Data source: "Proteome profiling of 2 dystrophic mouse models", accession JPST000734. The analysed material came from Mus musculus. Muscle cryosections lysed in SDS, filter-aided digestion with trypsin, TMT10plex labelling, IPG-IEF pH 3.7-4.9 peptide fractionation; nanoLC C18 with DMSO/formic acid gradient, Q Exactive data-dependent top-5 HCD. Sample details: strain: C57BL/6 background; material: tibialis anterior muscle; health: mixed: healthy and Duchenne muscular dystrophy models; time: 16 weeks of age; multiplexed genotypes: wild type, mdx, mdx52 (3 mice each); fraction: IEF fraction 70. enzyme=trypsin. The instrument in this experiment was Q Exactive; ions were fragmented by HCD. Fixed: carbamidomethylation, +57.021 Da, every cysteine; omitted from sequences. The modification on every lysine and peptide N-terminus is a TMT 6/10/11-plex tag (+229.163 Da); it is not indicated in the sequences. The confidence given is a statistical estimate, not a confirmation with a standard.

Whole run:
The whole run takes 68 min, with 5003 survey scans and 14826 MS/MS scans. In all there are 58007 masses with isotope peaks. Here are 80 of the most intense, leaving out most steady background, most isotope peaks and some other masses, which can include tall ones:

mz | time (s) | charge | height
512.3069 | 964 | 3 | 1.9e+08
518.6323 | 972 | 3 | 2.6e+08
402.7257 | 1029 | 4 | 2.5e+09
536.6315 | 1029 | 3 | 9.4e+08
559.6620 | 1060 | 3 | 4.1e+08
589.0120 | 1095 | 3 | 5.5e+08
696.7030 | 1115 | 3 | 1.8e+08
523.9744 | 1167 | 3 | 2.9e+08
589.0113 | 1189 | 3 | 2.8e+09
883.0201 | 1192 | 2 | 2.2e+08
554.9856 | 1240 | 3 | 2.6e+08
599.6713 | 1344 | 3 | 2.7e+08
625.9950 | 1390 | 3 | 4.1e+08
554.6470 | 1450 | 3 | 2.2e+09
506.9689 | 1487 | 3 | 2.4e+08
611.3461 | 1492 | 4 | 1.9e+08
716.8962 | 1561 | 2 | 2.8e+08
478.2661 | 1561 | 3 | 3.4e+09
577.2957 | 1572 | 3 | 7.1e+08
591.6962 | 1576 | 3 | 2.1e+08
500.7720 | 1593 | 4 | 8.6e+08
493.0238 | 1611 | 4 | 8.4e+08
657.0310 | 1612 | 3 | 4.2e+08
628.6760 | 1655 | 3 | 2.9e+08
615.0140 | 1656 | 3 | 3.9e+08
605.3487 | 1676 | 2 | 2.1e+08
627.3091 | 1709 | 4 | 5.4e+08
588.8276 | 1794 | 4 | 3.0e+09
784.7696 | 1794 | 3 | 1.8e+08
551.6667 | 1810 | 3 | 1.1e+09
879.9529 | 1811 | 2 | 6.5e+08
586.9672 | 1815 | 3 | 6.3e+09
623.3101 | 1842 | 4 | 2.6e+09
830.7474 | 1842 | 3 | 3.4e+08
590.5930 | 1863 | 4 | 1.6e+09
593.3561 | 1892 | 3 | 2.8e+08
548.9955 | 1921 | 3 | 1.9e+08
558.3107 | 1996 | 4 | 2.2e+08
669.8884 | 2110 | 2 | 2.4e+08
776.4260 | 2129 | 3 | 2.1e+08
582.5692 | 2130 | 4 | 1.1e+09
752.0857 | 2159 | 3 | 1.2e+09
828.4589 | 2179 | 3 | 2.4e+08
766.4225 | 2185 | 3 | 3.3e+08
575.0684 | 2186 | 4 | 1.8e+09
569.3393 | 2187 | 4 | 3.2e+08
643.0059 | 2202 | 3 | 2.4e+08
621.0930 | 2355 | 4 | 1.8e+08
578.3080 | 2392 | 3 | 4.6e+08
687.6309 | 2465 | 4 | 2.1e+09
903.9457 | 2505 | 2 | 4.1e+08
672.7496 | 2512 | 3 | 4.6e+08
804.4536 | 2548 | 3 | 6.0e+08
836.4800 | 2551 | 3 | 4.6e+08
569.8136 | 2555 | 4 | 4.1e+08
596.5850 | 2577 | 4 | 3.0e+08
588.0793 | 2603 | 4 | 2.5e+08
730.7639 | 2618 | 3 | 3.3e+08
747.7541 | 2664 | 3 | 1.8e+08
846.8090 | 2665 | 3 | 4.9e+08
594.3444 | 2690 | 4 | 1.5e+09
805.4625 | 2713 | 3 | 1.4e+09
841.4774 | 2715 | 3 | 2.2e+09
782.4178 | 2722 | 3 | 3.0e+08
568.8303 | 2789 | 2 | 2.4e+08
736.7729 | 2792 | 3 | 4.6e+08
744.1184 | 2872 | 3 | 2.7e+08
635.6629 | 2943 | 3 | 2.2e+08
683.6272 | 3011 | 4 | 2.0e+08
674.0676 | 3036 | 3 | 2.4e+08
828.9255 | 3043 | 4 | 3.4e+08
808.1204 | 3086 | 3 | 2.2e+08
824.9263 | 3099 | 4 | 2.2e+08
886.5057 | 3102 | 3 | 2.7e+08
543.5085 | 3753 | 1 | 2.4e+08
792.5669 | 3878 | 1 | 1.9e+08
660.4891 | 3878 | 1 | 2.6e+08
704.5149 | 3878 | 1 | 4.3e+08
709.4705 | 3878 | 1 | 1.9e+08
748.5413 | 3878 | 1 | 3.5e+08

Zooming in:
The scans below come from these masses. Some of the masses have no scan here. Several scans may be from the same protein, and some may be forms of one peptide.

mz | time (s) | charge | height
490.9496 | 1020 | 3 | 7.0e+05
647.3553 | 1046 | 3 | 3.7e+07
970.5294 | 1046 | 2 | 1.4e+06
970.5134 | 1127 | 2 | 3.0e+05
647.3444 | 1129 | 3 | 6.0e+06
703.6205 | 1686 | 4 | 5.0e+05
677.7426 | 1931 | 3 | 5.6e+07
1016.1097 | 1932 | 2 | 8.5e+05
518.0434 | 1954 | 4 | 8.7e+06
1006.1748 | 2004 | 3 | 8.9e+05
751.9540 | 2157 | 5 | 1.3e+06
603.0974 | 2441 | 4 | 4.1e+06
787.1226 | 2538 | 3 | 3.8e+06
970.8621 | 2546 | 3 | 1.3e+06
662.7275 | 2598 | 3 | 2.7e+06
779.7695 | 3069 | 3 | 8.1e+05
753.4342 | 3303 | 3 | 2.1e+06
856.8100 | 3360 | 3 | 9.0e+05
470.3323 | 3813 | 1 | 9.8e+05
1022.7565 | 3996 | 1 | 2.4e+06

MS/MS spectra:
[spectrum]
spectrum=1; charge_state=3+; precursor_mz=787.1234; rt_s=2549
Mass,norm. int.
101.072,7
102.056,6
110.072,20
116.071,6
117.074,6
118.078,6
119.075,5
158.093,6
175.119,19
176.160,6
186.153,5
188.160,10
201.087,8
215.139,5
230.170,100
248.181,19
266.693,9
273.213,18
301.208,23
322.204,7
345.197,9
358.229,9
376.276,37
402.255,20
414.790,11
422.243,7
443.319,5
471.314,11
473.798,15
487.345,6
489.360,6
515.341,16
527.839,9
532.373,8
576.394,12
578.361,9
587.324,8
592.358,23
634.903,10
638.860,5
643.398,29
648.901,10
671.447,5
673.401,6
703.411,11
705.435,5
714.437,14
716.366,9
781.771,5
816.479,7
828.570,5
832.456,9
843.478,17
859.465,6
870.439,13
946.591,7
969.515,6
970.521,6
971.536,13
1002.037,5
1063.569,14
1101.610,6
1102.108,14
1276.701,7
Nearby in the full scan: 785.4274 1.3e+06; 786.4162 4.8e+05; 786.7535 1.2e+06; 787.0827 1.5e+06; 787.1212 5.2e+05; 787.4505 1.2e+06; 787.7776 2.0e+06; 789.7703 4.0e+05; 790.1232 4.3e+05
Putative peptide: AGLKPEELPTCESLK (almost certain)
Annotation:
ion	m/z
imm E	102.056
cleaved tag	230.170
a1	273.213
b1	301.208
b2	358.229
y1	376.276
b4++	414.790
a3	443.319
b3	471.314
y2	489.360
b6++	527.839
y3	576.394
b7++	592.358
b8++	648.901
y4	705.435
b4	828.570
y7	1063.569

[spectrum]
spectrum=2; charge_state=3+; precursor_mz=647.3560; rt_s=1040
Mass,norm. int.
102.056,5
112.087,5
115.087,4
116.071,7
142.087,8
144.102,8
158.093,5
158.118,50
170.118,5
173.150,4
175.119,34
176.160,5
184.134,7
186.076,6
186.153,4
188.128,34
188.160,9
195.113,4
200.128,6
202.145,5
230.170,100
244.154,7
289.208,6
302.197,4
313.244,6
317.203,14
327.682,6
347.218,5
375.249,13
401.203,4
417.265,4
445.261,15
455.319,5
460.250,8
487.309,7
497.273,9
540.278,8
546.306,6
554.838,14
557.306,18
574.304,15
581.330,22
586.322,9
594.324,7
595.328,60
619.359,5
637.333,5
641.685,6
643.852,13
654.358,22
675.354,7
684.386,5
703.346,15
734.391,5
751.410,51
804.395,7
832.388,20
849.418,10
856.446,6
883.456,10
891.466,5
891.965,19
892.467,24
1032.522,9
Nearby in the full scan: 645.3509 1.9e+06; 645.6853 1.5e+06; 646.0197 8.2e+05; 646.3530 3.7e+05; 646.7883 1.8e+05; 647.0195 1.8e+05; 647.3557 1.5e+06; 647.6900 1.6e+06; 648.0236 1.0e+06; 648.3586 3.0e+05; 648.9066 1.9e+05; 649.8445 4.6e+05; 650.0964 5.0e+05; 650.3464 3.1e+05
Putative peptide: SQEEEKPPPPSTR (almost certain)
Annotation:
ion	m/z
imm E	102.056
imm R-NH3	112.087
y1-NH3	158.093
y1	175.119
int(PP)	195.113
cleaved tag	230.170
a1	289.208
b1	317.203
y6++	327.682
a2	417.265
b2	445.261
int(KP)	455.319
y4	460.250
int(EK)	487.309
y5-NH3	540.278
a3	546.306
y8++	554.838
y5	557.306
b3	574.304
b6-H2O++	586.322
b6++	595.328
y9++	619.359
y6-NH3	637.333
precursor-NH3+++	641.685
b7++	643.852
y6	654.358
a4	675.354
b4	703.346
y7	751.410
a5	804.395
b5	832.388

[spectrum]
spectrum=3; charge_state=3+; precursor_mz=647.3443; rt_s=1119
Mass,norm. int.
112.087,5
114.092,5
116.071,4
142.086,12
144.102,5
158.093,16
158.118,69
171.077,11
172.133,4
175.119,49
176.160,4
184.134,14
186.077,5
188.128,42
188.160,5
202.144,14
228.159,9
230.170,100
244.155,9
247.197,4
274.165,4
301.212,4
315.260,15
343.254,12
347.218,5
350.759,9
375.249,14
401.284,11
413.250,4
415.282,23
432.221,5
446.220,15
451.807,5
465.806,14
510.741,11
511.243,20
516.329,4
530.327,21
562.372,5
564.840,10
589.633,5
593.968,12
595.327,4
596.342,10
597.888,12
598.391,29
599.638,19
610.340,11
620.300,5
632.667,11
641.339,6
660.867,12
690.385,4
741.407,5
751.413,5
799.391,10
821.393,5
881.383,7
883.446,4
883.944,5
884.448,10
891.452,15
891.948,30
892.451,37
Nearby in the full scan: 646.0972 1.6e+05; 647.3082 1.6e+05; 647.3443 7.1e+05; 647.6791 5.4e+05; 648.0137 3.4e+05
Putative peptide: IKETECTSTQER (almost certain)
Annotation:
ion	m/z
imm R-NH3	112.087
y1-NH3	158.093
y1	175.119
cleaved tag	230.170
a1	315.260
b1	343.254
b2++	350.759
b3++	415.282
y3	432.221
b4++	465.806
b5++	530.327
b6++	610.340
y5	620.300
precursor-H2O+++	641.339
b7++	660.867
y11++	799.391
y7	881.383

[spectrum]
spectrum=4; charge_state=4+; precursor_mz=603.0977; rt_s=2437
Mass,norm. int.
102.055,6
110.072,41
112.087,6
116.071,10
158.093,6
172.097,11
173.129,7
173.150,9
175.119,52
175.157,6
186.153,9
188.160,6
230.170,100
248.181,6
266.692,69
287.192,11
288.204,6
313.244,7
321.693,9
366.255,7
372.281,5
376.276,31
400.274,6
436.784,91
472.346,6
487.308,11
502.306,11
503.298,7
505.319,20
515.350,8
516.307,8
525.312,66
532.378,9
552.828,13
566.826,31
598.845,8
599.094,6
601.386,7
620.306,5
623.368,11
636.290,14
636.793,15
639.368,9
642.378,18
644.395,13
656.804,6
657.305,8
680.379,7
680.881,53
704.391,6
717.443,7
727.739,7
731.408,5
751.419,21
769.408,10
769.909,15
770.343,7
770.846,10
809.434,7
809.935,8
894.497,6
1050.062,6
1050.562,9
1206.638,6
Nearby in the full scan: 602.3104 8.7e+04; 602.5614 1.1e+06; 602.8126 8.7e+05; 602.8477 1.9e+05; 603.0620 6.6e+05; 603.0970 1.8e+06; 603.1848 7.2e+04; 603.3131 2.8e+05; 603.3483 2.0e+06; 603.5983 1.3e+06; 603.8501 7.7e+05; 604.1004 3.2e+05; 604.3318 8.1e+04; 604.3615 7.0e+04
Putative peptide: GLKDMELDTSSIEKR (almost certain)
Annotation:
ion	m/z
imm E	102.055
imm R-NH3	112.087
y1-NH3	158.093
y1	175.119
cleaved tag	230.170
y2++	266.692
b1	287.192
a2	372.281
b2	400.274
b4++	436.784
int(EK)	487.308
b5++	502.306
y2-NH3	515.350
y7-H2O++	516.307
y7++	525.312
y2	532.378
b6++	566.826
precursor-NH3++++	598.845
precursor-NH3++++ iso1	599.094
b7++	623.368
y9++	639.368
y3-NH3	644.395
b8++	680.881
b9++	731.408
y11++	769.408
y11++ iso1	769.909
b11-H2O++	809.434
b11-H2O++ iso1	809.935

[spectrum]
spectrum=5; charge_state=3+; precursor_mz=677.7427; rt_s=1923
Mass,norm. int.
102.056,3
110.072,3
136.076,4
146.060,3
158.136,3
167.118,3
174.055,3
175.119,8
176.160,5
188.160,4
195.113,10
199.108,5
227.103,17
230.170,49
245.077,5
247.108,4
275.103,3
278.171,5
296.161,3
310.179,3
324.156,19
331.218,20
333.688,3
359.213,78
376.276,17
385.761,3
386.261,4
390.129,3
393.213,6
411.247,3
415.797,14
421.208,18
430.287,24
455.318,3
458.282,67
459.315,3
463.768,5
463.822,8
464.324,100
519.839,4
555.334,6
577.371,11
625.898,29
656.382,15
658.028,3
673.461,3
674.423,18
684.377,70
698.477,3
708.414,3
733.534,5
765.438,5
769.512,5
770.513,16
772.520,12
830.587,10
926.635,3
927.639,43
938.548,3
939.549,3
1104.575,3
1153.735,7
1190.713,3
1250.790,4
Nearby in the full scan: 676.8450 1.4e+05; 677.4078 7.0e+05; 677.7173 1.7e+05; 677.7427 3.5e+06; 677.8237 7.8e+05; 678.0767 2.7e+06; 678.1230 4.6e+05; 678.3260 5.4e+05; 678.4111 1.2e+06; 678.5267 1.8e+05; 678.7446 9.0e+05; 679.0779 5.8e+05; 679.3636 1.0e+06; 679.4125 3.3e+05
Putative peptide: EVPEPPPEPPKK (almost certain)
Annotation:
ion	m/z
imm E	102.056
int(PP-CO)	167.118
int(PP)	195.113
int(PE-CO)	199.108
int(PE)	227.103
cleaved tag	230.170
int(PEP)	324.156
a1	331.218
b1	359.213
y1	376.276
y3++	415.797
int(PEPP)	421.208
a2	430.287
int(PK)	455.318
b2	458.282
y4++	464.324
y5-H2O++	519.839
b3	555.334
y6++	577.371
y7++	625.898
a4	656.382
y8++	674.423
b4	684.377
y2	733.534
y3	830.587
y4	927.639
b8	1104.575
y6	1153.735
y7	1250.790

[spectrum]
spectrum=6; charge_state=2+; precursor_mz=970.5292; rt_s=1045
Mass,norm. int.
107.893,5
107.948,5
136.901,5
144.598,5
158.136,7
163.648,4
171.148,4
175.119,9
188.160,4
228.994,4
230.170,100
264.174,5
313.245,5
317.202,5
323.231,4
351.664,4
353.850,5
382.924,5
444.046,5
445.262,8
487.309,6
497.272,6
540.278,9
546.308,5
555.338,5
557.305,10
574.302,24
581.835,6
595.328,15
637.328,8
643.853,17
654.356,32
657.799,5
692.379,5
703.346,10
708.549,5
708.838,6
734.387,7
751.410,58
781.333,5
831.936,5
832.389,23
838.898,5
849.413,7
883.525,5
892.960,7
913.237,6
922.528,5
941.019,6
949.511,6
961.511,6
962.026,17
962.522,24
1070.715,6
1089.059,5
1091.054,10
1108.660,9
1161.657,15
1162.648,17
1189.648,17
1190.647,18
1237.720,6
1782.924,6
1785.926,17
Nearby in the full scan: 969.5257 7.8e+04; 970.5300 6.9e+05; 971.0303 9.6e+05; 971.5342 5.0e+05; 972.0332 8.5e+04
The same neutral mass as scan 2, in a different charge state and at about the same time. Shared peaks include scan 2's b4, b5, b6++, b7++, y1, y5, y6 and y7.
Putative peptide: SQEEEKPPPPSTR (almost certain)
Annotation:
ion	m/z
y1	175.119
cleaved tag	230.170
b1	317.202
b2	445.262
int(EK)	487.309
y5-NH3	540.278
a3	546.308
y5	557.305
b3	574.302
b6++	595.328
y6-NH3	637.328
b7++	643.853
y6	654.356
b8++	692.379
b4	703.346
y7-NH3	734.387
y7	751.410
b5	832.389
y8	1108.660
a6	1161.657
b6	1189.648
b6 iso1	1190.647
y9	1237.720

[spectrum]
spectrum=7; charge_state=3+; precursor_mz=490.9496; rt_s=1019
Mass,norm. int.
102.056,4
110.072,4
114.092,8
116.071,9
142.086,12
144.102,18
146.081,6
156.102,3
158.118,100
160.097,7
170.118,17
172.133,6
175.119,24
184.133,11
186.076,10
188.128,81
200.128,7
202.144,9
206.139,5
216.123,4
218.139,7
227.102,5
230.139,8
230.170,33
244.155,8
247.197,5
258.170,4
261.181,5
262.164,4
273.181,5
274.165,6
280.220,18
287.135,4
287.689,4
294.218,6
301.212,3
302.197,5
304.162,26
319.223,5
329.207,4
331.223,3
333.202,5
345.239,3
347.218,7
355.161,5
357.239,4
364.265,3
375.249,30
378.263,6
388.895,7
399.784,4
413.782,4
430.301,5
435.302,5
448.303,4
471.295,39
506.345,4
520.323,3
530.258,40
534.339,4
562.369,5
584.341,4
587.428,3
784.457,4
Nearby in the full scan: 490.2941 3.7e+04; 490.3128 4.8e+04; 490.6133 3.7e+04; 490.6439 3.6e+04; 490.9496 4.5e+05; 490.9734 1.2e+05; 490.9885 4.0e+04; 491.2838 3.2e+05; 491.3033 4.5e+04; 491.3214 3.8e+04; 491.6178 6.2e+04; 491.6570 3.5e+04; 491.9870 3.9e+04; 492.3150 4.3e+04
Putative peptide: KPAADPEER (almost certain)
Annotation:
ion	m/z
imm E	102.056
y1	175.119
cleaved tag	230.170
y2-NH3	287.135
b1++	294.218
y2	304.162
int(PAAD)	355.161
b3++	378.263
b4++	413.782
b5++	471.295
y4	530.258
b7++	584.341
b1	587.428

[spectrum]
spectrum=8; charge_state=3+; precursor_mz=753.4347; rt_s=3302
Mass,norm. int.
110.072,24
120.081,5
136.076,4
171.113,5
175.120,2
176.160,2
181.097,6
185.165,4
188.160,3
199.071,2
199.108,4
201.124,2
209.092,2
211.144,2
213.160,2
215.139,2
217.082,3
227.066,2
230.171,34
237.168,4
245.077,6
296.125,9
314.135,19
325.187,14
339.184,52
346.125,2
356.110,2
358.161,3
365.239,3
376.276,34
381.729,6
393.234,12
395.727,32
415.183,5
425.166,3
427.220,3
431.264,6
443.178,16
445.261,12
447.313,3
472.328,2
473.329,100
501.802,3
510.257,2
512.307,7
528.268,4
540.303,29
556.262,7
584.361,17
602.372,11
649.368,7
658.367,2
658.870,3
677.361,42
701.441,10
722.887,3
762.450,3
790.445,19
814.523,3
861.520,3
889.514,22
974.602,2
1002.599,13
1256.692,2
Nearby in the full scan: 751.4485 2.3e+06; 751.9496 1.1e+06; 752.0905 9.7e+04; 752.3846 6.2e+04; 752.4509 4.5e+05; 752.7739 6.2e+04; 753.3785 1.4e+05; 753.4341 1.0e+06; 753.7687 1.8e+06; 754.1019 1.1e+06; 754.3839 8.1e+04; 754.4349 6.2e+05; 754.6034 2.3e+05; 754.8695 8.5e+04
Putative peptide: YFHLVLPTDELVEPK (almost certain)
Annotation:
ion	m/z
imm H	110.072
imm F	120.081
imm Y	136.076
int(PT-CO)	171.113
int(PT-H2O)	181.097
int(LV-CO)	185.165
int(TD-H2O)	199.071
int(PT)	199.108
int(LP)	211.144
int(LV)	213.160
int(TD)	217.082
int(DE-H2O)	227.066
cleaved tag	230.171
y2++	237.168
int(DE)	245.077
int(PTD-H2O)	296.125
int(PTD)	314.135
b3++	339.184
int(TDE)	346.125
int(DEL)	358.161
a1	365.239
y1	376.276
b1	393.234
b4++	395.727
int(LPTD)	427.220
int(PTDE)	443.178
b5++	445.261
y2	473.329
b6++	501.802
a2	512.307
b2	540.303
int(PTDEL)	556.262
y3-H2O	584.361
y3	602.372
a3	649.368
b9++	658.367
b3	677.361
y4	701.441
b10++	722.887
a4	762.450
b4	790.445
y5	814.523
a5	861.520
b5	889.514
a6	974.602
b6	1002.599
y9	1256.692

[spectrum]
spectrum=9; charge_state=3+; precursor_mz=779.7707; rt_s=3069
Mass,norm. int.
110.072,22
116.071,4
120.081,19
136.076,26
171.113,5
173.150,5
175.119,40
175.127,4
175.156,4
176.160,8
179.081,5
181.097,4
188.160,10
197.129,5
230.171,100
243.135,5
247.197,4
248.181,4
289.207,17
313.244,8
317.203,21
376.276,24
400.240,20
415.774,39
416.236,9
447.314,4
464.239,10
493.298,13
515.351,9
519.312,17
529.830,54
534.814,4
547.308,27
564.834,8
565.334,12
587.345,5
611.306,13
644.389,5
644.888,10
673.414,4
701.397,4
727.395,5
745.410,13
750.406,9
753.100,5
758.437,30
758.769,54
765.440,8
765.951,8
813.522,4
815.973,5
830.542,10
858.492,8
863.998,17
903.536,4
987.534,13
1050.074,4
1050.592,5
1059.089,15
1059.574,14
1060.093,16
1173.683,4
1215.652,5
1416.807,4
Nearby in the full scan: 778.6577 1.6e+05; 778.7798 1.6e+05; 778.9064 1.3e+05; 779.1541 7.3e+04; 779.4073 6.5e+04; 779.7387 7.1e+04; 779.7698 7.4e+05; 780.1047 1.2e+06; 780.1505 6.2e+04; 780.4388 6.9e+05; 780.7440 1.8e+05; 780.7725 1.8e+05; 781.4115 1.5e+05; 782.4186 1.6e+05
Putative peptide: SM[+15.9949]FPTLEIDVEGQLKR (about even)
Annotation:
ion	m/z
imm F	120.081
y1	175.119
cleaved tag	230.171
a1	289.207
b1	317.203
b2-CH4SO	400.240
y5++	415.774
b2	464.239
y2-NH3	515.351
y7++	529.830
b3-CH4SO	547.308
y8++	587.345
b3	611.306
b5-CH4SO	745.410
precursor-CH4SO+++	758.437
precursor-CH4SO+++ iso1	758.769
y5-NH3	813.522
y5	830.542
b6-CH4SO	858.492
y13++	863.998
b7-CH4SO	987.534
y8	1173.683
b9-CH4SO	1215.652

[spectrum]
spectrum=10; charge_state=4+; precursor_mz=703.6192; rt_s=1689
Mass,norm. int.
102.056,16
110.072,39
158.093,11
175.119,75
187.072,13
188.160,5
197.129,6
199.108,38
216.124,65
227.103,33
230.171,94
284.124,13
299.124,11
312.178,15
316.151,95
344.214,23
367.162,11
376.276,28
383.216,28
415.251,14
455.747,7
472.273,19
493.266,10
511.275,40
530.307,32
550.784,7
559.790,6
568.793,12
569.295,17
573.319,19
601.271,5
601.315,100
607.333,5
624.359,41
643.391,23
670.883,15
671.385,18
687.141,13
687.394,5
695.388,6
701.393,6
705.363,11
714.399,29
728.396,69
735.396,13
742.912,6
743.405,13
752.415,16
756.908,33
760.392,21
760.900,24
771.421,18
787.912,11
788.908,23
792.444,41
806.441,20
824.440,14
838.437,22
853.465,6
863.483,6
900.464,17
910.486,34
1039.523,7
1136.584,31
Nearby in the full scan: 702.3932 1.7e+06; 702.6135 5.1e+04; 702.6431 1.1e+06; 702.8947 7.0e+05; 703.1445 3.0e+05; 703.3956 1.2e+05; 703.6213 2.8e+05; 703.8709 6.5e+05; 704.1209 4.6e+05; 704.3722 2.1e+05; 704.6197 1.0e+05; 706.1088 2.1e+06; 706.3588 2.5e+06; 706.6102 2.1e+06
Putative peptide: NAGEIGEM[+15.9949]KDGVPEGTQLQAHR (almost certain)
Annotation:
ion	m/z
imm E	102.056
imm H	110.072
y1-NH3	158.093
y1	175.119
int(GE)	187.072
int(VP)	197.129
int(PE-CO)	199.108
int(PE)	227.103
cleaved tag	230.171
int(PEG)	284.124
y2	312.178
b1	344.214
y3	383.216
b2	415.251
y8++	455.747
b3	472.273
y4-H2O	493.266
y4	511.275
y10-H2O++	559.790
y10++	568.793
a4	573.319
b4	601.315
y5-NH3	607.333
y5	624.359
b5	714.399
y6-NH3	735.396
y6	752.415
b10++	760.392
b10++ iso1	760.900
b6	771.421
b11++	788.908
b12++	838.437
y7	853.465
b7	900.464
y8	910.486
y9	1039.523
y10	1136.584

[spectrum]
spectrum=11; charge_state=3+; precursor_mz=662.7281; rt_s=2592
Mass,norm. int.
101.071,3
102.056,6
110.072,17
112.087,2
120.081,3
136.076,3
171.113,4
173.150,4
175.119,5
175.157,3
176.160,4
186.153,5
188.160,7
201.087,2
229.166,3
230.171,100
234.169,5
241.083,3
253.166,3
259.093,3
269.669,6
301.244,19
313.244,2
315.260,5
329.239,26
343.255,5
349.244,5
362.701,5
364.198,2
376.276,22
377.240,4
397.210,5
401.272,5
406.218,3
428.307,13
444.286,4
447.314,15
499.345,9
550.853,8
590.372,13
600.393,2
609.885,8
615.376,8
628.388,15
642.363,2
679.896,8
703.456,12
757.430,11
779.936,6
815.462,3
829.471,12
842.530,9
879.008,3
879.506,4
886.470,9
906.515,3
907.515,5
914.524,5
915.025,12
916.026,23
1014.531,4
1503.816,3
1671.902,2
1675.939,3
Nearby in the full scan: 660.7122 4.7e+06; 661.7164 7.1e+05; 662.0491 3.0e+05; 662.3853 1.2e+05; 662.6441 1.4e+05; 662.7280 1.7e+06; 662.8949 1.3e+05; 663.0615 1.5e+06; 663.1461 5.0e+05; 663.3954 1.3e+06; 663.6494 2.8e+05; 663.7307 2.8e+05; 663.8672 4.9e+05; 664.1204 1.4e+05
Putative peptide: VVAEEEQLRLE[+14.0157]AK (highly likely)
Annotation:
ion	m/z
imm Q	101.071
imm E	102.056
imm R-NH3	112.087
int(VA)	171.113
int(AE)	201.087
cleaved tag	230.171
int(EE-H2O)	241.083
int(EE)	259.093
a1	301.244
b1	329.239
y1	376.276
b2	428.307
y2	447.314
b3	499.345
y7++	550.853
y3	590.372
a4	600.393
y8++	615.376
b4	628.388
b9++	642.363
y9++	679.896
y4	703.456
b5	757.430
y11++	779.936
y12++	829.471
y5-NH3	842.530
b6	886.470
b7	1014.531

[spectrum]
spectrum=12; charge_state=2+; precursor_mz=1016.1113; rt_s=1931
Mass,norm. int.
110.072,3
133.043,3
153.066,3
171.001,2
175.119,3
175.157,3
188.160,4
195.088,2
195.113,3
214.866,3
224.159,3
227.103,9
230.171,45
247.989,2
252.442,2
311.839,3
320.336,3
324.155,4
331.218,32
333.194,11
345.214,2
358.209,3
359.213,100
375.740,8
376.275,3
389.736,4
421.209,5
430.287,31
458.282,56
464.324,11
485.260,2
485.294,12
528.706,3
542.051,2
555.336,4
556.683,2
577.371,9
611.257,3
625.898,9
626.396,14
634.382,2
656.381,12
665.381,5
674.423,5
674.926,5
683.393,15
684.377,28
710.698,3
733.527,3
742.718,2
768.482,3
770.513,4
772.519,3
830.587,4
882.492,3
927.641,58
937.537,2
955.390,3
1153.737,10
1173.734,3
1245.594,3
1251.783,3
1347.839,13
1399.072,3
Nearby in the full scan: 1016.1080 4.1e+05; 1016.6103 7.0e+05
The same neutral mass as scan 5, in a different charge state and at about the same time. The peaks in common include that scan's y1, y2, y3, y4, y6, y6++, y7++ and y8++.
Putative peptide: EVPEPPPEPPKK (almost certain)
Annotation:
ion	m/z
int(PP)	195.113
int(PE)	227.103
cleaved tag	230.171
int(PEP)	324.155
a1	331.218
b1	359.213
y1	376.275
int(PEPP)	421.209
a2	430.287
b2	458.282
b3	555.336
y6++	577.371
y7++	625.898
a4	656.381
y8++	674.423
y8++ iso1	674.926
b4	684.377
y2	733.527
y3	830.587
y4	927.641
y6	1153.737
y8	1347.839

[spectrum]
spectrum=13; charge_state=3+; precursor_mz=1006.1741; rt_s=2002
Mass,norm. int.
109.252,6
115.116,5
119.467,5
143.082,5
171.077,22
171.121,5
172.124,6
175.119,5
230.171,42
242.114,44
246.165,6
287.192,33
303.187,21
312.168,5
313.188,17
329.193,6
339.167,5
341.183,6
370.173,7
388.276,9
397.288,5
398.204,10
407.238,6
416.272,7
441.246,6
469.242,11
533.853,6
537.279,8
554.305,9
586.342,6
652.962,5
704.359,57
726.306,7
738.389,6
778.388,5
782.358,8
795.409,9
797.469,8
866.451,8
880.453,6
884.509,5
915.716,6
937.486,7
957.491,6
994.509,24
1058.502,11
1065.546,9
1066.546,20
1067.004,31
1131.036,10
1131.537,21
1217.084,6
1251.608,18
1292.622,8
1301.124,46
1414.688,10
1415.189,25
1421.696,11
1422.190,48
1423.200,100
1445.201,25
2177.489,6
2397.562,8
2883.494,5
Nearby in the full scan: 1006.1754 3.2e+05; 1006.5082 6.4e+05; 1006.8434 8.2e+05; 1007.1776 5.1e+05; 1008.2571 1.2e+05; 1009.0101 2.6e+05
Putative peptide: unassigned

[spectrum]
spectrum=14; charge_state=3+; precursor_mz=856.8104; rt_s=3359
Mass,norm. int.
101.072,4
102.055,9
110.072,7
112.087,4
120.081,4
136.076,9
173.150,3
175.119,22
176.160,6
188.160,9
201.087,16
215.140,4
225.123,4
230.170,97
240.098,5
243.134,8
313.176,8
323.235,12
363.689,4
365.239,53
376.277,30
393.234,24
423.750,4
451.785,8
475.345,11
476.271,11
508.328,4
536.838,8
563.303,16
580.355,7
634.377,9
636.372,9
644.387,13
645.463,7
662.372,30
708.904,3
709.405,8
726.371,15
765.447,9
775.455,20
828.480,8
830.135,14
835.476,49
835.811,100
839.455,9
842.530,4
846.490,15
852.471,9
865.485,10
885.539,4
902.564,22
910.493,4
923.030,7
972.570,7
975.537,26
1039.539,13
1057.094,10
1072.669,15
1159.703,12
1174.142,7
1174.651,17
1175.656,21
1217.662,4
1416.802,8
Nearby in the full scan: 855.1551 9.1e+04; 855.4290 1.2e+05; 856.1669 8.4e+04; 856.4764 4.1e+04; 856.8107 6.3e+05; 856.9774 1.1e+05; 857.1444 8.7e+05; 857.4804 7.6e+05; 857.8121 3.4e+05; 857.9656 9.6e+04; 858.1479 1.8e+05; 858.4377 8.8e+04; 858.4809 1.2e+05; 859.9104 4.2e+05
Putative peptide: YM[+15.9949]SVIAELEQSGLGAELKR (almost certain)
Annotation:
ion	m/z
imm Q	101.072
imm E	102.055
imm R-NH3	112.087
imm Y	136.076
y1	175.119
cleaved tag	230.170
y3++	323.235
a1	365.239
b1	393.234
y6++	451.785
b2-CH4SO	476.271
y7++	508.328
y8++	536.838
b3-CH4SO	563.303
y9++	580.355
y10++	644.387
y3	645.463
b4-CH4SO	662.372
y11++	708.904
b4	726.371
y12++	765.447
b5-CH4SO	775.455
precursor-CH4SO+++	835.476
precursor-CH4SO+++ iso1	835.811
b5	839.455
b6-CH4SO	846.490
y14++	865.485
y6-NH3	885.539
y6	902.564
b6	910.493
b7-CH4SO	975.537
b7	1039.539
y8	1072.669
y9	1159.703
b9-CH4SO	1217.662
y11	1416.802

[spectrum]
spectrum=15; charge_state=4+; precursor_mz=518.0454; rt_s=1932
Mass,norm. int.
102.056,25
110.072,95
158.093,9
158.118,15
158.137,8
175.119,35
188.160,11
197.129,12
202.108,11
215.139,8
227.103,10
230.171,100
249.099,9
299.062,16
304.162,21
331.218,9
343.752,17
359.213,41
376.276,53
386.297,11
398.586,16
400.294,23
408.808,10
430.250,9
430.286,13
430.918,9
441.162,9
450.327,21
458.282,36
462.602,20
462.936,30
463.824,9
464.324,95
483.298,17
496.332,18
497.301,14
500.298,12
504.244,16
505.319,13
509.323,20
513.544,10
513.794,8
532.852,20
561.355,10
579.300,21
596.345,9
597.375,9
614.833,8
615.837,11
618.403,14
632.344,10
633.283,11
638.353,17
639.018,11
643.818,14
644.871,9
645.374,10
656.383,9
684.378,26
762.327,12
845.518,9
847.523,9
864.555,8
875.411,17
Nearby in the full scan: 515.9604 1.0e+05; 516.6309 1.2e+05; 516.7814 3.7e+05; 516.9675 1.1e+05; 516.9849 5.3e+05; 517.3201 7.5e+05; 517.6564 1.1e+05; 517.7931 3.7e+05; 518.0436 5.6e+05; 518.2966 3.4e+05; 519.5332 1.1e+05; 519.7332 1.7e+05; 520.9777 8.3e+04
Compared with scan 12, this peptide measures about 37.94 Da heavier. Recurring here: scan 12's b1, b2, b4 and y1. Shifted by that mass, divided by the ion's charge: that scan's y6++ to 596.345, y7++ to 644.871.
Putative peptide: EVPEPPPEPPKK plus a calcium ion in place of two protons (+37.947 Da), site not determined (highly likely)
Annotation:
ion	m/z
imm E	102.056
cleaved tag	230.171
a1	331.218
b1	359.213
y1	376.276
y7+++	430.250
a2	430.286
b2	458.282
y8+++	462.602
y8+++ iso1	462.936
y4++	464.324
precursor-H2O++++	513.544
precursor-NH3++++	513.794
y6++	596.345
y7++	644.871
y7++ iso1	645.374
a4	656.383
b4	684.378

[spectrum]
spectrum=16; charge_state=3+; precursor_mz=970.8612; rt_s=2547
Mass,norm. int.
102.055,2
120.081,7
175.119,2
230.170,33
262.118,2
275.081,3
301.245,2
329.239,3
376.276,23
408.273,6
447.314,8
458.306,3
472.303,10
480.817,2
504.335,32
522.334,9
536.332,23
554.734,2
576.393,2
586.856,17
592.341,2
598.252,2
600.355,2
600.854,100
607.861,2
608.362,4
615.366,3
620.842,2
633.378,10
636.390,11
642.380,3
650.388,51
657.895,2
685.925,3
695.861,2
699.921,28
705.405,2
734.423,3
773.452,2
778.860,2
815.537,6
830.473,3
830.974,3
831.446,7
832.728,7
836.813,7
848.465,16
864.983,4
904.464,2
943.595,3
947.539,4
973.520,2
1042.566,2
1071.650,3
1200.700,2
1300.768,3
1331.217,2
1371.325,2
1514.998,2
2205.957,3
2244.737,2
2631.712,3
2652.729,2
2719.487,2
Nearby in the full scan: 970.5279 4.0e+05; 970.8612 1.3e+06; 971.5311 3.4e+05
Putative peptide: KGAR[+0.9840]AQEVEADSGVEQDPHAK (less likely)
Annotation:
ion	m/z
imm E	102.055
cleaved tag	230.170
y1	376.276
y2	447.314
b5++	472.303
b6++	536.332
b7-NH3++	592.341
b7++	600.854
b8++	650.388
b5	943.595
b6	1071.650
b7	1200.700

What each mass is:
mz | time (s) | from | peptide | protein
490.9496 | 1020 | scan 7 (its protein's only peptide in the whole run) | KPAADPEER | Zc3h8 (rests on one peptide)
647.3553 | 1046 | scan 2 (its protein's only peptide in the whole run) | SQEEEKPPPPSTR | Alpk3 (rests on one peptide)
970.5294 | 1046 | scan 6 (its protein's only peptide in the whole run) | SQEEEKPPPPSTR | Alpk3 (rests on one peptide)
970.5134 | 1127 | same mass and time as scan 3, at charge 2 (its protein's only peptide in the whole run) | IKETECTSTQER | Ngp (rests on one peptide)
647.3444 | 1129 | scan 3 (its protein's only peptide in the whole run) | IKETECTSTQER | Ngp (rests on one peptide)
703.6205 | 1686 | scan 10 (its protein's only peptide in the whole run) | NAGEIGEM[+15.9949]KDGVPEGTQLQAHR | Ybx3 (or a close relative) (rests on one peptide)
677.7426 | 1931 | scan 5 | EVPEPPPEPPKK | Ryr1
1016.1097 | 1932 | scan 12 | EVPEPPPEPPKK | Ryr1
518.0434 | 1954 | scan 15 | EVPEPPPEPPKK + a calcium ion in place of two protons (+37.947 Da) (site open) | Ryr1
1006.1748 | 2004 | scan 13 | unknown | -
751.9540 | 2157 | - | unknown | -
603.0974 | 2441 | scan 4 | GLKDMELDTSSIEKR | Ryr1
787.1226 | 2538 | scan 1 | AGLKPEELPTCESLK | Pgam2
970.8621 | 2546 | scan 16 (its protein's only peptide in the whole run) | KGAR[+0.9840]AQEVEADSGVEQDPHAK (only a guess) | Txndc5, if the peptide is right (rests on one peptide)
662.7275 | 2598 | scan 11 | VVAEEEQLRLE[+14.0157]AK | Ryr1
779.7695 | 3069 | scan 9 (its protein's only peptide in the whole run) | SM[+15.9949]FPTLEIDVEGQLKR (uncertain) | Adss1, if the peptide is right (rests on one peptide)
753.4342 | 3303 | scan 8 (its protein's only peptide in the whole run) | YFHLVLPTDELVEPK | Plxnd1 (rests on one peptide)
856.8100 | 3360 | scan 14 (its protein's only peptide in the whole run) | YM[+15.9949]SVIAELEQSGLGAELKR | Atpaf1 (rests on one peptide)
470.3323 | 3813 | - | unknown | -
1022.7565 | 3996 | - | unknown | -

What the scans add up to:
- Scans 4, 5, 11, 12 and 15: 3 peptides of Ryanodine receptor 1 (Ryr1, E9PZQ0). These scans cover residues 2941-2955, 3373-3385 and 4507-4518 of its 5035 residues.